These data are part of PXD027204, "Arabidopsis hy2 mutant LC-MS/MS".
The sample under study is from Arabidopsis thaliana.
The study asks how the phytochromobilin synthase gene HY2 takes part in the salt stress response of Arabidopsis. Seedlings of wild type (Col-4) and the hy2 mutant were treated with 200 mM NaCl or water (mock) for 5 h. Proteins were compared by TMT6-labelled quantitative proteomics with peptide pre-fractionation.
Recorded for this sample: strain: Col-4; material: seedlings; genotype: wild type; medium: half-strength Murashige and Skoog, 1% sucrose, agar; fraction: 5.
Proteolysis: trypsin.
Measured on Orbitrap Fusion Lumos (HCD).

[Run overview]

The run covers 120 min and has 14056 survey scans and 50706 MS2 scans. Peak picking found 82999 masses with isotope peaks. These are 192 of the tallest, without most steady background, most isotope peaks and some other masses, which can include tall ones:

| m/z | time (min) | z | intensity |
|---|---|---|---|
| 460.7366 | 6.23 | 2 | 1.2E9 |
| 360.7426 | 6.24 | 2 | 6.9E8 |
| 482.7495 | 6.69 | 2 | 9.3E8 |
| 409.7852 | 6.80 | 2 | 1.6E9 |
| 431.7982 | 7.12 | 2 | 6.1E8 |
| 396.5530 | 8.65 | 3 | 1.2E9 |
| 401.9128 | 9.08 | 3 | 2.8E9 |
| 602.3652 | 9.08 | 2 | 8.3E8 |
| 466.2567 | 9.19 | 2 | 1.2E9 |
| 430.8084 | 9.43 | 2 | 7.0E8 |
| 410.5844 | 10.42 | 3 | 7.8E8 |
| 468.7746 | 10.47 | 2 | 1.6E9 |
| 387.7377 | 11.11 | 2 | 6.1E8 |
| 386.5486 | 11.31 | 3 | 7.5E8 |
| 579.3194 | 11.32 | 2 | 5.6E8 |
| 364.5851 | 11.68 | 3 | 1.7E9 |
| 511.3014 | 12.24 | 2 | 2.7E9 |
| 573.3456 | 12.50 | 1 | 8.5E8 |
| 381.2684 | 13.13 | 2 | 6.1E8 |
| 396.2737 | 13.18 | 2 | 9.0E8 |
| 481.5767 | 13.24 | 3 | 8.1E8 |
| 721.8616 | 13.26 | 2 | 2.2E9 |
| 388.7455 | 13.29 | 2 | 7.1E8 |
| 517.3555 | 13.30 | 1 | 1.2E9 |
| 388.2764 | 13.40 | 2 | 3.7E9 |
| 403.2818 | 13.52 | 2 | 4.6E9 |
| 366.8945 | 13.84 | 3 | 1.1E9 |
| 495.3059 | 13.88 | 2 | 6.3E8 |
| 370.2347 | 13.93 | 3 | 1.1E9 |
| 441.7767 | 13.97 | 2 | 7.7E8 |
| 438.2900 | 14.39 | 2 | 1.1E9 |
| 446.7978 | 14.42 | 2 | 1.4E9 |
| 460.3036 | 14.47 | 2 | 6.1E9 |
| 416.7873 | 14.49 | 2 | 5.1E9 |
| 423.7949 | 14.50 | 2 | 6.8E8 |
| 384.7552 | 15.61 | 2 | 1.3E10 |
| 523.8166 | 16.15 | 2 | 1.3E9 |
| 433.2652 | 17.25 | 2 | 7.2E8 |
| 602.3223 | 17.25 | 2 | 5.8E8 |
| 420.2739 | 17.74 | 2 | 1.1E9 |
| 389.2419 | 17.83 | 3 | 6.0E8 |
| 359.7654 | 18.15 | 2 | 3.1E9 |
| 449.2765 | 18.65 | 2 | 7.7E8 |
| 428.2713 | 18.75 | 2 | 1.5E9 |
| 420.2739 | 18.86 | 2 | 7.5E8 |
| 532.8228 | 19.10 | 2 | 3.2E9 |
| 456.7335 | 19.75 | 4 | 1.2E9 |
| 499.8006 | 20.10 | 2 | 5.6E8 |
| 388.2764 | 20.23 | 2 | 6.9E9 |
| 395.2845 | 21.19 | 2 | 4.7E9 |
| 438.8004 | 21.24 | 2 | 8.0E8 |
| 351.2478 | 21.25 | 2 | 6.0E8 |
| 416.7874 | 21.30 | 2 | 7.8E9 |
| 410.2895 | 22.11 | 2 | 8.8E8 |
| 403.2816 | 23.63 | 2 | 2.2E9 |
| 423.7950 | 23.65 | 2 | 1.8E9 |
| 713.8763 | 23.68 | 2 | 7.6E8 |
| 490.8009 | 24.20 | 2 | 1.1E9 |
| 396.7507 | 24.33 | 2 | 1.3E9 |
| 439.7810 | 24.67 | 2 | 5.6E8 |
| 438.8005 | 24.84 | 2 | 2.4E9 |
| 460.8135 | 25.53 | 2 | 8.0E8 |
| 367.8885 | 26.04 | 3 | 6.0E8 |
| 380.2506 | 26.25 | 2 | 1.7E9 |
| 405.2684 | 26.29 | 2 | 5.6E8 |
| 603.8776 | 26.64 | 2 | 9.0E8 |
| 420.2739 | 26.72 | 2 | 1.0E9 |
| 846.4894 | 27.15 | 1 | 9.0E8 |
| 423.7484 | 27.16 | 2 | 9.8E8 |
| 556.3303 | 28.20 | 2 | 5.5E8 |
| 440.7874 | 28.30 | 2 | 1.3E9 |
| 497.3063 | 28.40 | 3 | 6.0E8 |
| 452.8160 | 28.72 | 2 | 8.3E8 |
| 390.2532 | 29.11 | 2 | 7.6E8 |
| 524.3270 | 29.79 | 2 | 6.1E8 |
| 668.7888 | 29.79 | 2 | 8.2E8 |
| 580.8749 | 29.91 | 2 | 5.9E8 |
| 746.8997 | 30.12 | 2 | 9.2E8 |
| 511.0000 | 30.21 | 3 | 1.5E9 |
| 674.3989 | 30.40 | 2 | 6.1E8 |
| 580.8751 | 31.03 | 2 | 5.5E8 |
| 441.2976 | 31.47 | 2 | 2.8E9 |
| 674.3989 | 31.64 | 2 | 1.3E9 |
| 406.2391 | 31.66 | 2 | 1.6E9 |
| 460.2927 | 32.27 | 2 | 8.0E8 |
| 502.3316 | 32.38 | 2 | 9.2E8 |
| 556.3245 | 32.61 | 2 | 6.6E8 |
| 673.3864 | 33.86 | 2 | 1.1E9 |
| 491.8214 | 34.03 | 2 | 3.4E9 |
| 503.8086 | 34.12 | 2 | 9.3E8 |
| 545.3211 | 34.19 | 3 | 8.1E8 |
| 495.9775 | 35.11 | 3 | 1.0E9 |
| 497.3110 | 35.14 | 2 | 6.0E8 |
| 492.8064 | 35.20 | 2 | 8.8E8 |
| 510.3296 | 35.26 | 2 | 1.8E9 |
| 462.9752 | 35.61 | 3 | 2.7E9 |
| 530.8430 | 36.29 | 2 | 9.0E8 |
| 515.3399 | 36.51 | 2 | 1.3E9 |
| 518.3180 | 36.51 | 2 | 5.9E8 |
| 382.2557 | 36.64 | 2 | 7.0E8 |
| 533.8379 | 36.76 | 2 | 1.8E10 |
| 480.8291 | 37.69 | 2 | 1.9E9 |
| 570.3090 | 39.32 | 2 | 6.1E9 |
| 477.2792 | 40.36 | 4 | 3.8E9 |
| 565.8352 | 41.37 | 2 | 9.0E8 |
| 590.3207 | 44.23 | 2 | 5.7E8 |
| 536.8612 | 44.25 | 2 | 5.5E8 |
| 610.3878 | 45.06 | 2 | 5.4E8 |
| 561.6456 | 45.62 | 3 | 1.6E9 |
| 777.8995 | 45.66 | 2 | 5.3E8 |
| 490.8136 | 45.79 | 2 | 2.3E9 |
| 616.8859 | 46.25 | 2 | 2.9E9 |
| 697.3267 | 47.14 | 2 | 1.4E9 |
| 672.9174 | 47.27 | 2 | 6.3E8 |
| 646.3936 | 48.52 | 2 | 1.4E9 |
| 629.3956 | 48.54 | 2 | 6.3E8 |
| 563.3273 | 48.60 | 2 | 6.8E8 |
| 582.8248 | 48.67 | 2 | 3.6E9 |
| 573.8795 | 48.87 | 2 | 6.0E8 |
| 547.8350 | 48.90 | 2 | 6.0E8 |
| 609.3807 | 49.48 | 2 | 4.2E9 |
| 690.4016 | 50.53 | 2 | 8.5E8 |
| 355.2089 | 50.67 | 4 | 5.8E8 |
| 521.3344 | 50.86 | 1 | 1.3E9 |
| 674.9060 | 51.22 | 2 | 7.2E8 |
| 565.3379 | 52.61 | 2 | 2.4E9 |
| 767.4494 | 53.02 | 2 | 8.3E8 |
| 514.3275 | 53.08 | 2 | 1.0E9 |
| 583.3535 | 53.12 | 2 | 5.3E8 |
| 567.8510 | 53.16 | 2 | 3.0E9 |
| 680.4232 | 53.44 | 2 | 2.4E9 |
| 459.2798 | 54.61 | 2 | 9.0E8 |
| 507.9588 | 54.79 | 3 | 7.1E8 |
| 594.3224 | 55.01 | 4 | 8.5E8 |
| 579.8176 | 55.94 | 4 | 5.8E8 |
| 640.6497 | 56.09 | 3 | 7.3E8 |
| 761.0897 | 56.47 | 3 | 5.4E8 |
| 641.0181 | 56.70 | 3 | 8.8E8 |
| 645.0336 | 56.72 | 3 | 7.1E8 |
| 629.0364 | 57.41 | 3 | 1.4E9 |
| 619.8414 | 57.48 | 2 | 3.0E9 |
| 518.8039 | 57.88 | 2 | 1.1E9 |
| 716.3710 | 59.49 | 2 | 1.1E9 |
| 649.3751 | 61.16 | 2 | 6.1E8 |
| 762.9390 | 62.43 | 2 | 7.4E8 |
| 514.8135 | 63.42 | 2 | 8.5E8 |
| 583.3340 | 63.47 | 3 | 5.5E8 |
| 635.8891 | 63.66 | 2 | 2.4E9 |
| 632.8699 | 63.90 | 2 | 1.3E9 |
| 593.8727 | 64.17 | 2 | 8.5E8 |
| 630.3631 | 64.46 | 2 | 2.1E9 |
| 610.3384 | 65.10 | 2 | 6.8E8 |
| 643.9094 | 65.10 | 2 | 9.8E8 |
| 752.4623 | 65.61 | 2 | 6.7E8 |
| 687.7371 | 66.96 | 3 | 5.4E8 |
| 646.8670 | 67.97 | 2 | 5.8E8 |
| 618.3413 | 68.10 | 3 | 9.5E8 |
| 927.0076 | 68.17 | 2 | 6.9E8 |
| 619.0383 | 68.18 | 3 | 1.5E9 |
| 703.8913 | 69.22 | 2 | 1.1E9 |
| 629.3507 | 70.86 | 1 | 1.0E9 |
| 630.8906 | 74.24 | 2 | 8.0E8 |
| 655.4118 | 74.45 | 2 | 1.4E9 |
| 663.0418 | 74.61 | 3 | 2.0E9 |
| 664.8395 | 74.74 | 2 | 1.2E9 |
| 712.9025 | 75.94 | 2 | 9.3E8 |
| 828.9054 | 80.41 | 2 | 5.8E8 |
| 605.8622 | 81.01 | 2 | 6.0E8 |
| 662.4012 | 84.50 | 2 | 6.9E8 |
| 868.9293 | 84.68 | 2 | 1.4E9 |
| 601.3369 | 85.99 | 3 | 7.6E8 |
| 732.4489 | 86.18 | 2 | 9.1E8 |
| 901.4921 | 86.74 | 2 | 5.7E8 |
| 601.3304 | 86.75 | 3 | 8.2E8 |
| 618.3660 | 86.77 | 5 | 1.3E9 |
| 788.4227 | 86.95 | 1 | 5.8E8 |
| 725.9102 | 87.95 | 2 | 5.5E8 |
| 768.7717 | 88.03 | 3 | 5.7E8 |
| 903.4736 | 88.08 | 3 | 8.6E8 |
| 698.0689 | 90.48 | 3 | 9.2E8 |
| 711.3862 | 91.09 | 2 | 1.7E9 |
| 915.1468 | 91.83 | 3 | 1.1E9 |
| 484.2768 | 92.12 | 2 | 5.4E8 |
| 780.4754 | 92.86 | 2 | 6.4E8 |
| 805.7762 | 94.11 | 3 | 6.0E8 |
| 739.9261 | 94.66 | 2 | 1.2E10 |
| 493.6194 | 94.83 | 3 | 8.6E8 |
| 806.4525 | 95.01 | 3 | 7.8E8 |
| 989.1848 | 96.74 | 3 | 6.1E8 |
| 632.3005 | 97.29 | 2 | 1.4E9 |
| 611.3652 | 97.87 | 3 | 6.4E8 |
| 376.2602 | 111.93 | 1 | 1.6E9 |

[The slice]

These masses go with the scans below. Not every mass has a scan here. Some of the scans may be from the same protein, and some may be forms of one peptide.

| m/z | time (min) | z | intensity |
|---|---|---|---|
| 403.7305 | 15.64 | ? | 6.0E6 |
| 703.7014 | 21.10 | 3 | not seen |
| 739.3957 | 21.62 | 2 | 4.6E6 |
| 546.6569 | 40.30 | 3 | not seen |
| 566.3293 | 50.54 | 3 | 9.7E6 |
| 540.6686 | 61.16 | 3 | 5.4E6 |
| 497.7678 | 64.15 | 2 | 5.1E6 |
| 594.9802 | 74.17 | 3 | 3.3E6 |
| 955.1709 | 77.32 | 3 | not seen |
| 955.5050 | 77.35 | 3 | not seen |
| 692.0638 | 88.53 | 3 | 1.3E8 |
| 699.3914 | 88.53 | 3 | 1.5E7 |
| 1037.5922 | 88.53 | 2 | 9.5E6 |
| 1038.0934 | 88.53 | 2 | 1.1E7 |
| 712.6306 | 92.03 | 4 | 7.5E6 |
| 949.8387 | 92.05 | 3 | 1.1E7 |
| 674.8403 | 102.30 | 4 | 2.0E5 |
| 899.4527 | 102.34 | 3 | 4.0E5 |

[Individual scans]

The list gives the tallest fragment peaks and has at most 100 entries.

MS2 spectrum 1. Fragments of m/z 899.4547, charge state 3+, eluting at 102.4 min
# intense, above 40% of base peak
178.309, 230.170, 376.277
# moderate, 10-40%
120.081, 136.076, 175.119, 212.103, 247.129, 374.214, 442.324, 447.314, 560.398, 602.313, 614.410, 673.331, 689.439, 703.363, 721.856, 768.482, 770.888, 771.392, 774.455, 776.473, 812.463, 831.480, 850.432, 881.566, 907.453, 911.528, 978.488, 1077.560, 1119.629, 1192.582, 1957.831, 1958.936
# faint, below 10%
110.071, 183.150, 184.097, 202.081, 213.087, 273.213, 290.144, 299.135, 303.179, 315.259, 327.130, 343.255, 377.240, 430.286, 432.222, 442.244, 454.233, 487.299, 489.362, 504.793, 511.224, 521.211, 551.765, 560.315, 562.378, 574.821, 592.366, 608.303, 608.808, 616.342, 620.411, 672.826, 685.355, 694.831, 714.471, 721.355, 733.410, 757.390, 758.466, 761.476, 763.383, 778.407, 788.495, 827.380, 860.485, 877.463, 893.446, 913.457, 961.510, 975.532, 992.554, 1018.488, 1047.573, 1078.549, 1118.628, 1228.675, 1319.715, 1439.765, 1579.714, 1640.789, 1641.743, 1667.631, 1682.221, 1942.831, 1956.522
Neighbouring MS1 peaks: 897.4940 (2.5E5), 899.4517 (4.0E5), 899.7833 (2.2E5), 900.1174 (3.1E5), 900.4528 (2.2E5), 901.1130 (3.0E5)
First choice: [TMT6plex]-DAWTFGAVDPNSGTAVLM[Oxidation]EIAQR selected as M+2 - 98%
Protein: Probable glutamate carboxypeptidase LAMP1 (LAMP1, Q7Y228)
Assigned peaks:
175.12	y1+
303.18	y2+
374.21	y3+
487.30	y4+
616.34	y5+
763.38	y6+
975.53	y8+
602.31	b3+
703.36	b4+
850.43	b5+
907.45	b6+
978.49	b7+
1077.56	b8+
1192.58	b9+
812.46	y7-CH4SO+
911.53	y8-CH4SO+
685.36	b4-H2O+
120.08	F immonium
230.17	cleaved tag

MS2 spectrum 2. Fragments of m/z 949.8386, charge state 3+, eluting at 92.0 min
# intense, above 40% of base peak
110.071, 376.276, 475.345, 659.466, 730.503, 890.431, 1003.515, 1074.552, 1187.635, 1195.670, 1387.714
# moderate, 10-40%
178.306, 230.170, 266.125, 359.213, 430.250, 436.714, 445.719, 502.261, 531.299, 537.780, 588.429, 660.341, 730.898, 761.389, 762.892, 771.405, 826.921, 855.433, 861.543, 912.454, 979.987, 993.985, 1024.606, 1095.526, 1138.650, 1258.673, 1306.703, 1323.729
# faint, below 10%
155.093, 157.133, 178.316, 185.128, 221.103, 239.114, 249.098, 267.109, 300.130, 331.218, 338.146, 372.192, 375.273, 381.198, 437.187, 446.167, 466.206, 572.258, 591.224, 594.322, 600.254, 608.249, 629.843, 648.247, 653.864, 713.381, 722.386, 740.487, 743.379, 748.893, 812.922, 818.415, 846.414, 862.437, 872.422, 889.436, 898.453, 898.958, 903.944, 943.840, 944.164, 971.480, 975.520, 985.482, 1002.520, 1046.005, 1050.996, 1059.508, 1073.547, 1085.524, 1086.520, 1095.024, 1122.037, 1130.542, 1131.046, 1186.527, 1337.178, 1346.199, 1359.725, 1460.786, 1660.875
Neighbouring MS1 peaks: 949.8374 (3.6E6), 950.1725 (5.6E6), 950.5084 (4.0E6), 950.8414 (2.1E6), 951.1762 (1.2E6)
First choice: [TMT6plex]-EATETELALAEHQGNYMAAIVK[TMT6plex] - 99%
Protein: Probable NAD(P)H dehydrogenase (quinone) FQR1-like 2 (At4g36750, O23207)
Assigned peaks:
376.28	y1+
475.35	y2+
588.43	y3+
659.47	y4+
730.50	y5+
861.54	y6+
1024.61	y7+
1138.65	y8+
1195.67	y9+
1323.73	y10+
1460.79	y11+
730.90	y11++
1660.88	y13+
359.21	b1+
430.25	b2+
531.30	b3+
660.34	b4+
761.39	b5+
890.43	b6+
1003.52	b7+
1074.55	b8+
1187.64	b9+
1258.67	b10+
1387.71	b11+
762.89	b12++
826.92	b13++
855.43	b14++
912.45	b15++
993.99	b16++
1059.51	b17++
1095.02	b18++
1130.54	b19++
1306.70	y10-NH3+
722.39	y11-NH3++
743.38	b5-H2O+
872.42	b6-H2O+
818.42	b13-NH3++
903.94	b15-NH3++
1051.00	b17-NH3++
1086.52	b18-NH3++
1122.04	b19-NH3++
331.22	a1+
862.44	a6+
975.52	a7+
1359.73	a11+
943.84	parent-H2O+++
944.16	parent-NH3+++
157.13	int(LA-CO)
185.13	int(LA)
239.11	int(EH-CO)
249.10	int(EH-H2O)
266.13	int(HQ)
267.11	int(EH)
300.13	int(QGN)
338.15	int(AEH)
437.19	int(HQGN)
466.21	int(AEHQ)
110.07	H immonium
230.17	cleaved tag
1095.53	b18++ 13C
1131.05	b19++ 13C

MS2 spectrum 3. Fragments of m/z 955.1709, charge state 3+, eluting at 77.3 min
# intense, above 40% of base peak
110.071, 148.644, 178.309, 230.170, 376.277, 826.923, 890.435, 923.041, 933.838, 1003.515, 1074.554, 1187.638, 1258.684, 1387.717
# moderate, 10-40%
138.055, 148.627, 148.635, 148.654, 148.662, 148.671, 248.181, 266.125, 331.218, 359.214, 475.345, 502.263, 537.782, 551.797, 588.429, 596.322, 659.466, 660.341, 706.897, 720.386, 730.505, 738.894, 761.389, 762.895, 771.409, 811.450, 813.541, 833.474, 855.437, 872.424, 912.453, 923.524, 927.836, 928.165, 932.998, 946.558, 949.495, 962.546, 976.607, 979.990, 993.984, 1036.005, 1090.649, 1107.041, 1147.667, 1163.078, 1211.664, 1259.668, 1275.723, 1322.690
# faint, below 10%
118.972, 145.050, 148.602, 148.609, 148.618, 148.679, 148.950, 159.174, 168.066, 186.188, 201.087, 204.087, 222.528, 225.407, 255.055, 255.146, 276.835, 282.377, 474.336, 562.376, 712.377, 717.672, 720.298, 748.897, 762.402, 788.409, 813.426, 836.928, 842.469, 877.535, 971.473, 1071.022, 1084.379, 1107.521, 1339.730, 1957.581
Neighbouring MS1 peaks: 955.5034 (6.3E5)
Compared with scan 2, this peptide measures about 16.00 Da heavier. Shared peaks include that scan's b14++, b15++, b16++, y1+, y2+, y3+, y4+ and y5+. Shifted by that mass, divided by the ion's charge: that scan's y6+ to 877.54, y9+ to 1211.66, y10+ to 1339.73, y11++ to 738.89.
First choice: [TMT6plex]-EATETELALAEHQGNYM[Oxidation]AAIVK[TMT6plex] - 99%
Protein: Probable NAD(P)H dehydrogenase (quinone) FQR1-like 2 (At4g36750, O23207)
Assigned peaks:
376.28	y1+
475.35	y2+
588.43	y3+
659.47	y4+
730.51	y5+
877.54	y6+
1211.66	y9+
1339.73	y10+
738.89	y11++
359.21	b1+
660.34	b4+
761.39	b5+
890.44	b6+
1003.52	b7+
1074.55	b8+
1187.64	b9+
1258.68	b10+
1387.72	b11+
762.90	b12++
826.92	b13++
855.44	b14++
912.45	b15++
993.98	b16++
813.54	y6-CH4SO+
976.61	y7-CH4SO+
1090.65	y8-CH4SO+
1147.67	y9-CH4SO+
1275.72	y10-CH4SO+
1322.69	y10-NH3+
706.90	y11-CH4SO++
872.42	b6-H2O+
331.22	a1+
933.84	parent-CH4SO+++
949.50	parent-NH3+++
201.09	int(AE)
266.13	int(HQ)
110.07	H immonium
230.17	cleaved tag

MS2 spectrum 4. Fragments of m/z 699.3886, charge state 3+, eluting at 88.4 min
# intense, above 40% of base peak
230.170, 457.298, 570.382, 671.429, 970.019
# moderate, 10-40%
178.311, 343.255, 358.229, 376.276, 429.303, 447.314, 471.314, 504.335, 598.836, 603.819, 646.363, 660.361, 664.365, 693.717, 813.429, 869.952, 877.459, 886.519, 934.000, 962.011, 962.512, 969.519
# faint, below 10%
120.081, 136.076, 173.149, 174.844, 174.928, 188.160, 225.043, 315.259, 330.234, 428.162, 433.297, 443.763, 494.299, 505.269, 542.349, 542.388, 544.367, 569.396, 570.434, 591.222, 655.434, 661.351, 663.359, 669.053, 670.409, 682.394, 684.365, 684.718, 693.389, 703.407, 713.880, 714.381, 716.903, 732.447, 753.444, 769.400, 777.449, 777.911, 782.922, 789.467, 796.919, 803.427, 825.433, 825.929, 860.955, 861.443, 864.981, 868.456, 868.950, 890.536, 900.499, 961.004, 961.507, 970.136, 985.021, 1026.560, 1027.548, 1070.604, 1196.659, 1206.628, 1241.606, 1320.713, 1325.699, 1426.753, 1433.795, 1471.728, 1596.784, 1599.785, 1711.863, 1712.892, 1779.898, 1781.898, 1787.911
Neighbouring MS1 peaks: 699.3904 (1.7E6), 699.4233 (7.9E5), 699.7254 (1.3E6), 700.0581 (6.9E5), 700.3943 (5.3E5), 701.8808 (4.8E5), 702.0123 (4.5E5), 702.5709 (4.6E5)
First choice: unknown

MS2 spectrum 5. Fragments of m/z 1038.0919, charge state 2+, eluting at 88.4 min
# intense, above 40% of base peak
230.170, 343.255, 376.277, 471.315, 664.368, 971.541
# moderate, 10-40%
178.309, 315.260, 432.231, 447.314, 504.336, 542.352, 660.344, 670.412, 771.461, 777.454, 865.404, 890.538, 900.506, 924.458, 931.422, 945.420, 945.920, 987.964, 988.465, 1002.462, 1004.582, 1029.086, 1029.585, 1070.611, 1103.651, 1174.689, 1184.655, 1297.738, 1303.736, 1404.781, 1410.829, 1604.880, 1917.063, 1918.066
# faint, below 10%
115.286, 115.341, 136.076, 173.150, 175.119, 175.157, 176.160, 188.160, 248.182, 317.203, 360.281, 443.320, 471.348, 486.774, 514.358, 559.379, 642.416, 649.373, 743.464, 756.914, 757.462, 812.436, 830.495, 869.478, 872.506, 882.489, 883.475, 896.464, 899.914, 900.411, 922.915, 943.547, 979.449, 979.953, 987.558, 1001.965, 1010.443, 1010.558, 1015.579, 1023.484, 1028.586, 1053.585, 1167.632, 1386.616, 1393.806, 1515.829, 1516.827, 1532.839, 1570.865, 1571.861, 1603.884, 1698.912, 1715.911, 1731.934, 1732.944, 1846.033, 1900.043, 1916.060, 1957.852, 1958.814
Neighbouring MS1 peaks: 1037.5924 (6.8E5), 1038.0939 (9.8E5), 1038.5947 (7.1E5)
First choice: [TMT6plex]-LQAQTEAVNLLC[Carbamidomethyl]GAK[TMT6plex] selected as M+1 - 99%
Protein: 26S proteasome non-ATPase regulatory subunit 4 homolog (RPN10, P55034)
Assigned peaks:
376.28	y1+
447.31	y2+
504.34	y3+
664.37	y4+
777.45	y5+
890.54	y6+
1004.58	y7+
1103.65	y8+
1174.69	y9+
1303.74	y10+
1404.78	y11+
1532.84	y12+
1603.88	y13+
1731.93	y14+
343.26	b1+
471.32	b2+
542.35	b3+
670.41	b4+
771.46	b5+
900.51	b6+
971.54	b7+
1070.61	b8+
1184.66	b9+
1297.74	b10+
1410.83	b11+
1570.87	b12+
1698.91	b14+
987.56	y7-NH3+
882.49	b6-H2O+
883.48	b6-NH3+
1053.59	b8-NH3+
1167.63	b9-NH3+
1393.81	b11-NH3+
315.26	a1+
443.32	a2+
514.36	a3+
642.42	a4+
743.46	a5+
872.51	a6+
943.55	a7+
1028.59	parent-H2O++
1029.09	parent-NH3++
230.17	cleaved tag
1029.59	parent-NH3++ 13C
1571.86	b12+ 13C
1604.88	y13+ 13C
1732.94	y14+ 13C

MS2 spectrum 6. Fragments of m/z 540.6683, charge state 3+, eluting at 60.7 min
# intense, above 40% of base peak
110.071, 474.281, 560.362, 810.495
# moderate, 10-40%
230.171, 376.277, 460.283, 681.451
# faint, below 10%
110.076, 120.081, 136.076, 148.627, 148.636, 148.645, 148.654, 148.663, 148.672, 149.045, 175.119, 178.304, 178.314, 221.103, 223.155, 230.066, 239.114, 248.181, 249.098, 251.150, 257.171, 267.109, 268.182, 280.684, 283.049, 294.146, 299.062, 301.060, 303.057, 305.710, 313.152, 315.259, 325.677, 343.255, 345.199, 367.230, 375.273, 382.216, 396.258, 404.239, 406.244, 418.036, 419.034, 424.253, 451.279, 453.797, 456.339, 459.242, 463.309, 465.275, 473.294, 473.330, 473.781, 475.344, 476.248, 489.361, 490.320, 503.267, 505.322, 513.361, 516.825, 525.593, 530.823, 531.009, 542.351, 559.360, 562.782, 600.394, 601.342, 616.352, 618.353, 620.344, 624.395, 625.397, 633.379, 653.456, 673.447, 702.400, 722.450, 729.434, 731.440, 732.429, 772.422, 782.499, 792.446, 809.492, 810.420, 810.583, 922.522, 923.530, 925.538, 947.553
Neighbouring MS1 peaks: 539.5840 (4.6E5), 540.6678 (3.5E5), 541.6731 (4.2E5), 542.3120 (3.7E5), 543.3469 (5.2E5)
First choice: [TMT6plex]-LLGPAEHIPSK[TMT6plex] - 99%
Protein: Ribosomal protein L25/Gln-tRNA synthetase, anti-codon-binding domain-containing protein (MUD21.12, Q9FKZ4)
Assigned peaks:
376.28	y1+
463.31	y2+
560.36	y3+
280.68	y3++
673.45	y4+
343.26	b1+
456.34	b2+
513.36	b3+
681.45	b5+
810.50	b6+
947.55	b7+
474.28	b7++
530.82	b8++
223.16	y2-H2O++
542.35	y3-H2O+
922.52	y6-NH3+
465.28	b7-H2O++
315.26	a1+
653.46	a5+
782.50	a6+
239.11	int(EH-CO)
249.10	int(EH-H2O)
251.15	int(HI)
267.11	int(EH)
110.07	H immonium
230.17	cleaved tag
923.53	y6-NH3+ 13C

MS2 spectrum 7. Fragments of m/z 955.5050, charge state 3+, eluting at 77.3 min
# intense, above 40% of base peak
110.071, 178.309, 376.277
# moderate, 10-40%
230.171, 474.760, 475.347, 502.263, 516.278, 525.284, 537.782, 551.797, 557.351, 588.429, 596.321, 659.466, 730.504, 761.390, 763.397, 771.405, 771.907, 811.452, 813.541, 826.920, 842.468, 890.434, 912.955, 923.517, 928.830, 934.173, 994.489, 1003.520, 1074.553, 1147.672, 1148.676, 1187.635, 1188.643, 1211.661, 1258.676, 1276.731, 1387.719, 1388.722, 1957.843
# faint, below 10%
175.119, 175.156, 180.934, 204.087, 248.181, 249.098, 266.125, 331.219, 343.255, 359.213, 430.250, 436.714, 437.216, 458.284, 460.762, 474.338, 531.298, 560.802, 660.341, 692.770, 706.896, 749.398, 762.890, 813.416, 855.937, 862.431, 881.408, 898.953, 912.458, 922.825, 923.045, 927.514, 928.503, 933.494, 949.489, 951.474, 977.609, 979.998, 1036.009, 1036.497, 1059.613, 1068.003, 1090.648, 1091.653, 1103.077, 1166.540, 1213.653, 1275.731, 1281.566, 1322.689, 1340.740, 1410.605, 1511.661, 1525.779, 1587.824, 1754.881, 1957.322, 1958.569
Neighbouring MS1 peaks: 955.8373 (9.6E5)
First choice: [TMT6plex]-EATETELALAEHQGNYM[Oxidation]AAIVK[TMT6plex] selected as M+1 - 98%
Protein: Probable NAD(P)H dehydrogenase (quinone) FQR1-like 2 (At4g36750, O23207)
Assigned peaks:
376.28	y1+
475.35	y2+
588.43	y3+
659.47	y4+
730.50	y5+
1211.66	y9+
359.21	b1+
430.25	b2+
531.30	b3+
660.34	b4+
761.39	b5+
890.43	b6+
1003.52	b7+
1074.55	b8+
1187.64	b9+
1258.68	b10+
1387.72	b11+
762.89	b12++
826.92	b13++
912.46	b15++
813.54	y6-CH4SO+
1090.65	y8-CH4SO+
1147.67	y9-CH4SO+
1275.73	y10-CH4SO+
1322.69	y10-NH3+
1587.82	y12-H2O+
331.22	a1+
862.43	a6+
949.49	parent-NH3+++
110.07	H immonium
230.17	cleaved tag
763.40	b12++ 13C
912.96	b15++ 13C
1091.65	y8-CH4SO+ 13C
1148.68	y9-CH4SO+ 13C
1188.64	b9+ 13C
1276.73	y10-CH4SO+ 13C
1388.72	b11+ 13C

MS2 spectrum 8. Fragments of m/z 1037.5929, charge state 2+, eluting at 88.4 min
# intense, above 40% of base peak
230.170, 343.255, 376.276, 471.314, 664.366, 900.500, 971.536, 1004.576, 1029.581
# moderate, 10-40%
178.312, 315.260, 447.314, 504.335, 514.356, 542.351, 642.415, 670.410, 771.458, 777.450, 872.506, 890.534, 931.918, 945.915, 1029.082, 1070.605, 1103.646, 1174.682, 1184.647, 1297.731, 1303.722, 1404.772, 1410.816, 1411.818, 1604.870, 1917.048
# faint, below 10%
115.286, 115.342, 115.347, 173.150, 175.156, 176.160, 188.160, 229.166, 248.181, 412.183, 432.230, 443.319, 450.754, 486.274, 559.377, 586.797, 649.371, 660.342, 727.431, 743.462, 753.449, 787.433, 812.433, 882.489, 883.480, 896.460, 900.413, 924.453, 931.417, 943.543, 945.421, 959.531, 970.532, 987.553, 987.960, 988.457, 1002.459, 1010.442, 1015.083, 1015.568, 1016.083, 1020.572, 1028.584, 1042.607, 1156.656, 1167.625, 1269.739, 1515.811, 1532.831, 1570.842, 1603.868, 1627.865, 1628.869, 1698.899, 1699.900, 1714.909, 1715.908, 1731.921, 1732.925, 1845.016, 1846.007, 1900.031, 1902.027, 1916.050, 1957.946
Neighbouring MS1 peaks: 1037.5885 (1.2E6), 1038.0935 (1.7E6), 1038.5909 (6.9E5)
First choice: [TMT6plex]-LQAQTEAVNLLC[Carbamidomethyl]GAK[TMT6plex] - 99%
Protein: 26S proteasome non-ATPase regulatory subunit 4 homolog (RPN10, P55034)
Assigned peaks:
376.28	y1+
447.31	y2+
504.34	y3+
664.37	y4+
777.45	y5+
890.53	y6+
1004.58	y7+
1103.65	y8+
1174.68	y9+
1303.72	y10+
1404.77	y11+
1532.83	y12+
1603.87	y13+
1731.92	y14+
343.26	b1+
471.31	b2+
542.35	b3+
670.41	b4+
771.46	b5+
900.50	b6+
971.54	b7+
1070.61	b8+
1184.65	b9+
1297.73	b10+
1410.82	b11+
1570.84	b12+
1627.87	b13+
1698.90	b14+
987.55	y7-NH3+
1515.81	y12-NH3+
1714.91	y14-NH3+
753.45	b5-H2O+
882.49	b6-H2O+
883.48	b6-NH3+
1167.63	b9-NH3+
315.26	a1+
443.32	a2+
514.36	a3+
642.42	a4+
743.46	a5+
872.51	a6+
943.54	a7+
1042.61	a8+
1156.66	a9+
1269.74	a10+
1028.58	parent-H2O++
1029.08	parent-NH3++
230.17	cleaved tag
1029.58	parent-NH3++ 13C
1411.82	b11+ 13C
1604.87	y13+ 13C
1628.87	b13+ 13C
1699.90	b14+ 13C
1715.91	y14-NH3+ 13C
1732.93	y14+ 13C

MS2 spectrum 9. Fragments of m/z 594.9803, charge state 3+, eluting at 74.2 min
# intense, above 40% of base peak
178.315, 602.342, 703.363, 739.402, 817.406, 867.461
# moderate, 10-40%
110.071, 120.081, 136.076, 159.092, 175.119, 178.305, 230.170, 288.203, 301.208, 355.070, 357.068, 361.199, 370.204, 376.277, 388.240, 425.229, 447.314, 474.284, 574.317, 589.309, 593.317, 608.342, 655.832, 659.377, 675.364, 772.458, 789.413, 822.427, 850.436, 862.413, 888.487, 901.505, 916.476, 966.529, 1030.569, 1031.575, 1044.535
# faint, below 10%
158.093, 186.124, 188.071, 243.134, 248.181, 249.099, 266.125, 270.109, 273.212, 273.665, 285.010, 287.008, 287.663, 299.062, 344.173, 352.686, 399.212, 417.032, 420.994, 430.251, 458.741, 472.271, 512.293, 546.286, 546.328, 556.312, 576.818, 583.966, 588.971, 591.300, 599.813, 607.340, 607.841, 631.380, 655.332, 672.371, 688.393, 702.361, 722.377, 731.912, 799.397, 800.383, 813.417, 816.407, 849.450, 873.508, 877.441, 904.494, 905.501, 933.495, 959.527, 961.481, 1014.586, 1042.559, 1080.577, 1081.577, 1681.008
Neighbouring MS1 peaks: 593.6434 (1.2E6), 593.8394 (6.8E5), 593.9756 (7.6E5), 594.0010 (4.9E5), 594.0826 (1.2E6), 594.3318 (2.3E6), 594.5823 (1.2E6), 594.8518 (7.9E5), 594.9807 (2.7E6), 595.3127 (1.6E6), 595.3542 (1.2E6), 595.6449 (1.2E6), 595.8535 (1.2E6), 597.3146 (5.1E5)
First choice: [TMT6plex]-ASWENVQHQIWR - 99%
Protein: Probable glutamate carboxypeptidase LAMP1 (LAMP1, Q7Y228)
Assigned peaks:
175.12	y1+
361.20	y2+
474.28	y3+
602.34	y4+
739.40	y5+
370.20	y5++
867.46	y6+
966.53	y7+
1080.58	y8+
301.21	b1+
388.24	b2+
574.32	b3+
703.36	b4+
817.41	b5+
916.48	b6+
1044.54	b7+
591.30	b8++
655.33	b9++
158.09	y1-NH3+
344.17	y2-NH3+
722.38	y5-NH3+
850.44	y6-NH3+
556.31	b3-H2O+
799.40	b5-H2O+
800.38	b5-NH3+
273.21	a1+
546.33	a3+
675.36	a4+
789.41	a5+
588.97	parent-H2O+++
589.31	parent-NH3+++
266.13	int(QH)
110.07	H immonium
159.09	W immonium
230.17	cleaved tag
1081.58	y8+ 13C
Likely interfering peptide: [TMT6plex]-AGMGLIELR, charge 2, m/z 594.85; its peaks: y2+ 288.20, b5+ 659.38, b6+ 772.46, b7+ 901.51, b8+ 1014.59

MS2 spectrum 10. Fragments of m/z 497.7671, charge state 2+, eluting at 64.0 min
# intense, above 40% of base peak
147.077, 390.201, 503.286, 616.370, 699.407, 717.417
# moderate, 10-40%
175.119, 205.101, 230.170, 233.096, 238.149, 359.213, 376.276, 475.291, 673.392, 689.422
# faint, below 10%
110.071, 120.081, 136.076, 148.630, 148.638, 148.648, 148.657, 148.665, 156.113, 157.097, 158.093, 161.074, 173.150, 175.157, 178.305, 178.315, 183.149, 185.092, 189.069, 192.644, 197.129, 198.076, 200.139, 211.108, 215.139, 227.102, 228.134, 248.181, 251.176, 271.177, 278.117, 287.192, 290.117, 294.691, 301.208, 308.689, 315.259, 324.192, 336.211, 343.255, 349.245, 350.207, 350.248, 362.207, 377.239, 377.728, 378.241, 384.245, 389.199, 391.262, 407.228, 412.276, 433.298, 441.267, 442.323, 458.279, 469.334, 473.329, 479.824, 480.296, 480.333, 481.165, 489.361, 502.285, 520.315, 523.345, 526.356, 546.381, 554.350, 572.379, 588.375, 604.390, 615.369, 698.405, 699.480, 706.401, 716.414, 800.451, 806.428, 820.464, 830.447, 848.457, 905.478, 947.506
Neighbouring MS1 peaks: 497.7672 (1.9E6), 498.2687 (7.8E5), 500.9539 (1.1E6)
First choice: [TMT6plex]-C[Carbamidomethyl]IITMGA - 99%
Protein: Alcohol dehydrogenase class-P (ADH1, P06525)
Assigned peaks:
147.08	y2+
278.12	y3+
390.20	b1+
503.29	b2+
616.37	b3+
717.42	b4+
848.46	b5+
905.48	b6+
699.41	b4-H2O+
830.45	b5-H2O+
362.21	a1+
475.29	a2+
588.38	a3+
689.42	a4+
820.46	a5+
161.07	int(MG-CO)
189.07	int(MG)
197.13	int(IT-H2O)
205.10	int(TM-CO)
215.14	int(IT)
233.10	int(TM)
290.12	int(TMG)
230.17	cleaved tag

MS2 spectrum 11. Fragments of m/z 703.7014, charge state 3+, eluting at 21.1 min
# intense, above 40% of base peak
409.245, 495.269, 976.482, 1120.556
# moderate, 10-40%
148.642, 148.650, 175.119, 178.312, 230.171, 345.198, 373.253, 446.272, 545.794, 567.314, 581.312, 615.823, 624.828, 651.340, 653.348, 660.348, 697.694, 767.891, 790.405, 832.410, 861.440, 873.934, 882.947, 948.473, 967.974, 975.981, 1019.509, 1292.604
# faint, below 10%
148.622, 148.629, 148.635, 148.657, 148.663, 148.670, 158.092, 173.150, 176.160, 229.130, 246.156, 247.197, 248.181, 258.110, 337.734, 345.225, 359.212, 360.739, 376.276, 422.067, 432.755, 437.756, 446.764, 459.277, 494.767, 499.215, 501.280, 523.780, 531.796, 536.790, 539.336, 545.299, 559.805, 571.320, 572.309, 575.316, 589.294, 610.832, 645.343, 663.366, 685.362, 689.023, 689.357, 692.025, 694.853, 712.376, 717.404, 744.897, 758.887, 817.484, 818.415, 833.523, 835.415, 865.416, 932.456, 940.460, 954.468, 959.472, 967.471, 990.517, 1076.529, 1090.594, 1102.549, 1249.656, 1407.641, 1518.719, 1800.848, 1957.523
First choice: [TMT6plex]-DK[TMT6plex]DGDTASASQETVAR - 99%
Protein: 26S proteasome non-ATPase regulatory subunit 4 homolog (RPN10, P55034)
Assigned peaks:
175.12	y1+
246.16	y2+
345.23	y3+
446.27	y4+
575.32	y5+
790.41	y7+
861.44	y8+
948.47	y9+
1019.51	y10+
1120.56	y11+
1292.60	y13+
1407.64	y14+
345.20	b1+
817.48	b3+
409.25	b3++
437.76	b4++
495.27	b5++
545.79	b6++
581.31	b7++
624.83	b8++
660.35	b9++
767.89	b11++
832.41	b12++
882.95	b13++
158.09	y1-NH3+
229.13	y2-NH3+
685.36	y6-H2O+
1102.55	y11-H2O+
536.79	b6-H2O++
572.31	b7-H2O++
615.82	b8-H2O++
651.34	b9-H2O++
694.85	b10-H2O++
758.89	b11-H2O++
873.93	b13-H2O++
959.47	b15-NH3++
697.69	parent-H2O+++
258.11	int(QE)
645.34	int(K[TMT6plex]DGD)
230.17	cleaved tag

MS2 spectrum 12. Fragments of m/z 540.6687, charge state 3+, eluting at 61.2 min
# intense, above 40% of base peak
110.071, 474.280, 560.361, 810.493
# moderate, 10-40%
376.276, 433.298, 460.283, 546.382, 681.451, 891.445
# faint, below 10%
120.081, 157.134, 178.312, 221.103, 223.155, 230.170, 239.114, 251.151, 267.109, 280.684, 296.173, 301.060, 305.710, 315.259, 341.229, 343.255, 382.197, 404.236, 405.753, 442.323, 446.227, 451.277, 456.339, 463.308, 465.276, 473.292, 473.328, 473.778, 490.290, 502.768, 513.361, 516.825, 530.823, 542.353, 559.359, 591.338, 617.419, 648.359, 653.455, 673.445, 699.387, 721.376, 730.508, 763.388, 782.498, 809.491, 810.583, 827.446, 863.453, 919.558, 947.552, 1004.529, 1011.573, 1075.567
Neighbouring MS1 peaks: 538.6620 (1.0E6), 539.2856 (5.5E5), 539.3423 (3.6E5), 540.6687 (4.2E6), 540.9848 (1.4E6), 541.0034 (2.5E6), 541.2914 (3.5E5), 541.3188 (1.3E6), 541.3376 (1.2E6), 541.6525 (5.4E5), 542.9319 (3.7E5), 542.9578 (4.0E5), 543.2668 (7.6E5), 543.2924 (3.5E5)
Same precursor as scan 6. The peaks in common include that scan's b7+, b7++, b8++, y1+, y2+, y3+, y3++ and y4+.
First choice: [TMT6plex]-LLGPAEHIPSK[TMT6plex] - 99%
Protein: Ribosomal protein L25/Gln-tRNA synthetase, anti-codon-binding domain-containing protein (MUD21.12, Q9FKZ4)
Assigned peaks:
376.28	y1+
463.31	y2+
560.36	y3+
280.68	y3++
673.45	y4+
405.75	y5++
343.26	b1+
456.34	b2+
513.36	b3+
681.45	b5+
810.49	b6+
947.55	b7+
474.28	b7++
530.82	b8++
223.16	y2-H2O++
542.35	y3-H2O+
465.28	b7-H2O++
315.26	a1+
653.46	a5+
782.50	a6+
919.56	a7+
239.11	int(EH-CO)
251.15	int(HI)
267.11	int(EH)
110.07	H immonium
230.17	cleaved tag

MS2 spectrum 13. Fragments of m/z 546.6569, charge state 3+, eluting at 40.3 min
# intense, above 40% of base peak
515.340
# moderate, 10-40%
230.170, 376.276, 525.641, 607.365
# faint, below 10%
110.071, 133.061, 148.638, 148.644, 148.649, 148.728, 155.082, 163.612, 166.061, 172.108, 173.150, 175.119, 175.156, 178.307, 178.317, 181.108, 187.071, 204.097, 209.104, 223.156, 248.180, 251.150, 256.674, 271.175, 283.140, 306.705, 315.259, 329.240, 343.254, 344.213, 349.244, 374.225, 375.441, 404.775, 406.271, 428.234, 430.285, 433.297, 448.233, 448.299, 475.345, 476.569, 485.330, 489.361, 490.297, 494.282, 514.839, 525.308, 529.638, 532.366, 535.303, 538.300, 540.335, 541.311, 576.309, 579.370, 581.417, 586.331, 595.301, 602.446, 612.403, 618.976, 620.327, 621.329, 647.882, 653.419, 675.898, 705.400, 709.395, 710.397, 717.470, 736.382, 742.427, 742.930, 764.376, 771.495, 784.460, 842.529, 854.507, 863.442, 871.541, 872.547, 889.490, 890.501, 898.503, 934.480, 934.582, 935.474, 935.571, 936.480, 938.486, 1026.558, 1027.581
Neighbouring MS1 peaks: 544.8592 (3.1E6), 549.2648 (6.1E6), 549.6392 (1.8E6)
First choice: [TMT6plex]-NPVLMNQHVK[TMT6plex] - 99%
Protein: Glycerophosphodiester phosphodiesterase GDPD5 (GDPD5, Q9C907)
Assigned peaks:
376.28	y1+
475.35	y2+
612.40	y3+
306.71	y3++
854.51	y5+
647.88	y9++
344.21	b1+
540.34	b3+
653.42	b4+
784.46	b5+
898.50	b6+
1026.56	b7+
541.31	y7-NH3++
110.07	H immonium
230.17	cleaved tag

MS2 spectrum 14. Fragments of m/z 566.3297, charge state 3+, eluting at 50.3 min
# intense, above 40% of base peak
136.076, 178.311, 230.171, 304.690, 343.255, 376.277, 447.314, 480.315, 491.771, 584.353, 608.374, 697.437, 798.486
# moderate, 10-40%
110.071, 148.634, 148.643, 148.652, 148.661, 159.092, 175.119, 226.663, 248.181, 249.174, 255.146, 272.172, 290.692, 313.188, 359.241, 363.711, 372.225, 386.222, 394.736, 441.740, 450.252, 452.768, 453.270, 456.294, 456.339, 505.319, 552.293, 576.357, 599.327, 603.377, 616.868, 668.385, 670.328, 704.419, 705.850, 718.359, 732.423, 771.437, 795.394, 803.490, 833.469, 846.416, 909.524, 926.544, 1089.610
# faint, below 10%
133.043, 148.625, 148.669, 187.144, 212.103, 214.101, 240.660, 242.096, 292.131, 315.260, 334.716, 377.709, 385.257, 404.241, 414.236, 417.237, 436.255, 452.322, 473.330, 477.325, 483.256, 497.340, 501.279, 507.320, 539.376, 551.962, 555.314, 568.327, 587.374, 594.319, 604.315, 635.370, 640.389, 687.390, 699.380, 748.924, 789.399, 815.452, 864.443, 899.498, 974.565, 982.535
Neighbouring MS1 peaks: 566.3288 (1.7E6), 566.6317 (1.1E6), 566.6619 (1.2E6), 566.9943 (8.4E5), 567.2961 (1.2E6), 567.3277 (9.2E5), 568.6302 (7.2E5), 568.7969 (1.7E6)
First choice: [TMT6plex]-IHQYQTIQAIPR - 99%
Protein: Ribosomal protein L25/Gln-tRNA synthetase, anti-codon-binding domain-containing protein (MUD21.12, Q9FKZ4)
Assigned peaks:
175.12	y1+
272.17	y2+
385.26	y3+
456.29	y4+
584.35	y5+
697.44	y6+
798.49	y7+
926.54	y8+
1089.61	y9+
343.26	b1+
480.32	b2+
240.66	b2++
608.37	b3+
304.69	b3++
771.44	b4+
386.22	b4++
899.50	b5+
450.25	b5++
255.15	y2-NH3+
909.52	y8-NH3+
377.71	b4-NH3++
441.74	b5-NH3++
982.54	b6-H2O+
491.77	b6-H2O++
315.26	a1+
452.32	a2+
292.13	int(QY)
313.19	int(IQA)
414.24	int(TIQA)
110.07	H immonium
136.08	Y immonium
230.17	cleaved tag

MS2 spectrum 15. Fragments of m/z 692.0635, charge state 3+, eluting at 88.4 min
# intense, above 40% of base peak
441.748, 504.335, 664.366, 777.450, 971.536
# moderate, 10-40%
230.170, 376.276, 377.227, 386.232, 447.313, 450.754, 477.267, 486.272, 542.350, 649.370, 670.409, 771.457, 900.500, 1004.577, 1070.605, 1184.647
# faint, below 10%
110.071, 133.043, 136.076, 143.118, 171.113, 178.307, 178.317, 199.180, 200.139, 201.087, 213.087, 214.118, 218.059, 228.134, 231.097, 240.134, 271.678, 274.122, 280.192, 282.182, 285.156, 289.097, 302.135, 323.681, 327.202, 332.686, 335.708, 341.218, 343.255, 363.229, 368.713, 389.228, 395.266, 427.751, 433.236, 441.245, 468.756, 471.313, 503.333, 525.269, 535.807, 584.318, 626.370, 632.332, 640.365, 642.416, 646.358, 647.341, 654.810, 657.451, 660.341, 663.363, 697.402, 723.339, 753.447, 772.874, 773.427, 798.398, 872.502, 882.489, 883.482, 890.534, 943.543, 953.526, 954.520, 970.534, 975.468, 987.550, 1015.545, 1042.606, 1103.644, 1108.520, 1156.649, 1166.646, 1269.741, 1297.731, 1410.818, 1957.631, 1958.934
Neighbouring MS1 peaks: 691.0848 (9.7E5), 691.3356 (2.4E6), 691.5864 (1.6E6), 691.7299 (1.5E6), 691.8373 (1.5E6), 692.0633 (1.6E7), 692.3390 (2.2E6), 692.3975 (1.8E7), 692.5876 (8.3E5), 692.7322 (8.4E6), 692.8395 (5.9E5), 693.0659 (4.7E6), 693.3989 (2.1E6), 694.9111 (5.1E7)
The same neutral mass as scan 8, in a different charge state and at about the same time. Shared peaks include that scan's y1+, y2+, y3+, y4+, y5+, y6+, y7+ and y8+.
First choice: [TMT6plex]-LQAQTEAVNLLC[Carbamidomethyl]GAK[TMT6plex] - 99%
Protein: 26S proteasome non-ATPase regulatory subunit 4 homolog (RPN10, P55034)
Assigned peaks:
376.28	y1+
447.31	y2+
504.34	y3+
664.37	y4+
332.69	y4++
777.45	y5+
389.23	y5++
890.53	y6+
1004.58	y7+
1103.64	y8+
343.26	b1+
471.31	b2+
542.35	b3+
670.41	b4+
771.46	b5+
900.50	b6+
971.54	b7+
1070.61	b8+
1184.65	b9+
1297.73	b10+
1410.82	b11+
646.36	y4-H2O+
647.34	y4-NH3+
987.55	y7-NH3+
753.45	b5-H2O+
882.49	b6-H2O+
953.53	b7-H2O+
1166.65	b9-H2O+
642.42	a4+
872.50	a6+
943.54	a7+
1042.61	a8+
1156.65	a9+
1269.74	a10+
143.12	int(AV-CO)
171.11	int(AV)
200.14	int(NL-CO)
201.09	int(EA)
213.09	int(TE-H2O)
214.12	int(VN)
218.06	int(C[Carbamidomethyl]G)
228.13	int(NL)
231.10	int(TE)
274.12	int(LC[Carbamidomethyl])
285.16	int(AVN)
289.10	int(C[Carbamidomethyl]GA)
302.14	int(TEA)
327.20	int(VNL)
341.22	int(NLL)
133.04	C(cam) immonium
230.17	cleaved tag

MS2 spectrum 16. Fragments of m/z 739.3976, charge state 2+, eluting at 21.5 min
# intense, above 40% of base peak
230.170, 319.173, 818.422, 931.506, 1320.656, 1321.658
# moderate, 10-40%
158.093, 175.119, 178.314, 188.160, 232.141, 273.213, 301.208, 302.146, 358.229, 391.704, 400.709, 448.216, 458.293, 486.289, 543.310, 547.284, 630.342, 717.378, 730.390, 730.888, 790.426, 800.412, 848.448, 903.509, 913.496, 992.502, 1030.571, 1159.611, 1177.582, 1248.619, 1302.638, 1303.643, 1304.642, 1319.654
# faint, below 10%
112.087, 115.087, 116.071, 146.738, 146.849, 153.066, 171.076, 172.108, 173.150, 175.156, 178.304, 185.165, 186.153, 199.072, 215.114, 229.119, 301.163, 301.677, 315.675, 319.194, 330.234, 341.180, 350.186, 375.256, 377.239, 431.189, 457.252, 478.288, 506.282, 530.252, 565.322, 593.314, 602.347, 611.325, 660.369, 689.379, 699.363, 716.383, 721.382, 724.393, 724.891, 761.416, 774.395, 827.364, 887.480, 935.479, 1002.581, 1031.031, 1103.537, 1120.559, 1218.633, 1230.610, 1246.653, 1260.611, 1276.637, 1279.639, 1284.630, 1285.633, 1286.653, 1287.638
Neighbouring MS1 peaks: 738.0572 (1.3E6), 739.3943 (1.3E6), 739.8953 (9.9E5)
First choice: [TMT6plex]-AGQGSSTLVESGR - 99%
Protein: Ribosomal protein L25/Gln-tRNA synthetase, anti-codon-binding domain-containing protein (MUD21.12, Q9FKZ4)
Assigned peaks:
175.12	y1+
232.14	y2+
319.17	y3+
448.22	y4+
547.28	y5+
660.37	y6+
761.42	y7+
848.45	y8+
935.48	y9+
992.50	y10+
1120.56	y11+
1177.58	y12+
301.21	b1+
358.23	b2+
486.29	b3+
543.31	b4+
630.34	b5+
717.38	b6+
818.42	b7+
931.51	b8+
1030.57	b9+
1159.61	b10+
1246.65	b11+
158.09	y1-NH3+
215.11	y2-NH3+
301.16	y3-H2O+
302.15	y3-NH3+
431.19	y4-NH3+
530.25	y5-NH3+
1103.54	y11-NH3+
699.36	b6-H2O+
800.41	b7-H2O+
913.50	b8-H2O+
1286.65	b12-NH3+
273.21	a1+
330.23	a2+
458.29	a3+
602.35	a5+
689.38	a6+
790.43	a7+
903.51	a8+
1002.58	a9+
730.39	parent-H2O++
730.89	parent-NH3++
229.12	int(VE)
112.09	R-NH3 immonium
230.17	cleaved tag

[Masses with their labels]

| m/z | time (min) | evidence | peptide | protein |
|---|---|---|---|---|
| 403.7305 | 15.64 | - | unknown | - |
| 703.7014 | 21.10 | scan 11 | [TMT6plex]-DK[TMT6plex]DGDTASASQETVAR | RPN10 |
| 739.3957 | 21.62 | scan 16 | [TMT6plex]-AGQGSSTLVESGR | MUD21.12 |
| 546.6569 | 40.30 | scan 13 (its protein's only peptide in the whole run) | [TMT6plex]-NPVLMNQHVK[TMT6plex] | GDPD5 (rests on one peptide) |
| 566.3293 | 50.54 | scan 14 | [TMT6plex]-IHQYQTIQAIPR | MUD21.12 |
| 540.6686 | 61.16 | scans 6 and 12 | [TMT6plex]-LLGPAEHIPSK[TMT6plex] | MUD21.12 |
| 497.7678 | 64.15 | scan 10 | [TMT6plex]-C[Carbamidomethyl]IITMGA | ADH1 |
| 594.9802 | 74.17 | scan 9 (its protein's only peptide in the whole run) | [TMT6plex]-ASWENVQHQIWR | LAMP1 (rests on one peptide) |
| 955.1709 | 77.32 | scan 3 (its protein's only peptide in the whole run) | [TMT6plex]-EATETELALAEHQGNYM[Oxidation]AAIVK[TMT6plex] | At4g36750 (rests on one peptide) |
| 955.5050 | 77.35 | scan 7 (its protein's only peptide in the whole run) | [TMT6plex]-EATETELALAEHQGNYM[Oxidation]AAIVK[TMT6plex] selected as M+1 | At4g36750 (rests on one peptide) |
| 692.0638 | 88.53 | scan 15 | [TMT6plex]-LQAQTEAVNLLC[Carbamidomethyl]GAK[TMT6plex] | RPN10 |
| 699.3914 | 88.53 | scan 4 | unknown | - |
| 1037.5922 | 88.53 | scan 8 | [TMT6plex]-LQAQTEAVNLLC[Carbamidomethyl]GAK[TMT6plex] | RPN10 |
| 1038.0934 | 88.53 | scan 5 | [TMT6plex]-LQAQTEAVNLLC[Carbamidomethyl]GAK[TMT6plex] selected as M+1 | RPN10 |
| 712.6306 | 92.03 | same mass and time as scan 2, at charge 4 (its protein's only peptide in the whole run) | [TMT6plex]-EATETELALAEHQGNYMAAIVK[TMT6plex] | At4g36750 (rests on one peptide) |
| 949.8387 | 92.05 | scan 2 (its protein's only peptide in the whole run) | [TMT6plex]-EATETELALAEHQGNYMAAIVK[TMT6plex] | At4g36750 (rests on one peptide) |
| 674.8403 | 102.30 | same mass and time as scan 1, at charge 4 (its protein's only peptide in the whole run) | [TMT6plex]-DAWTFGAVDPNSGTAVLM[Oxidation]EIAQR selected as M+2 | LAMP1 (rests on one peptide) |
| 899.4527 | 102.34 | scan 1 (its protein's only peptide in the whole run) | [TMT6plex]-DAWTFGAVDPNSGTAVLM[Oxidation]EIAQR selected as M+2 | LAMP1 (rests on one peptide) |

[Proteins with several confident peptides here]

- Scans 1 and 9: 2 peptides of Probable glutamate carboxypeptidase LAMP1 (LAMP1, Q7Y228). These scans cover residues 335-357 and 653-664 of its 681 residues.
- Scans 5, 8, 11 and 15: 2 peptides of 26S proteasome non-ATPase regulatory subunit 4 homolog (RPN10, P55034). These scans cover residues 26-40 and 256-271 of its 386 residues.
- Scans 6, 12, 14 and 16: 3 peptides of Ribosomal protein L25/Gln-tRNA synthetase, anti-codon-binding domain-containing protein (MUD21.12, Q9FKZ4). These scans cover residues 30-41, 113-125 and 186-196 of its 249 residues.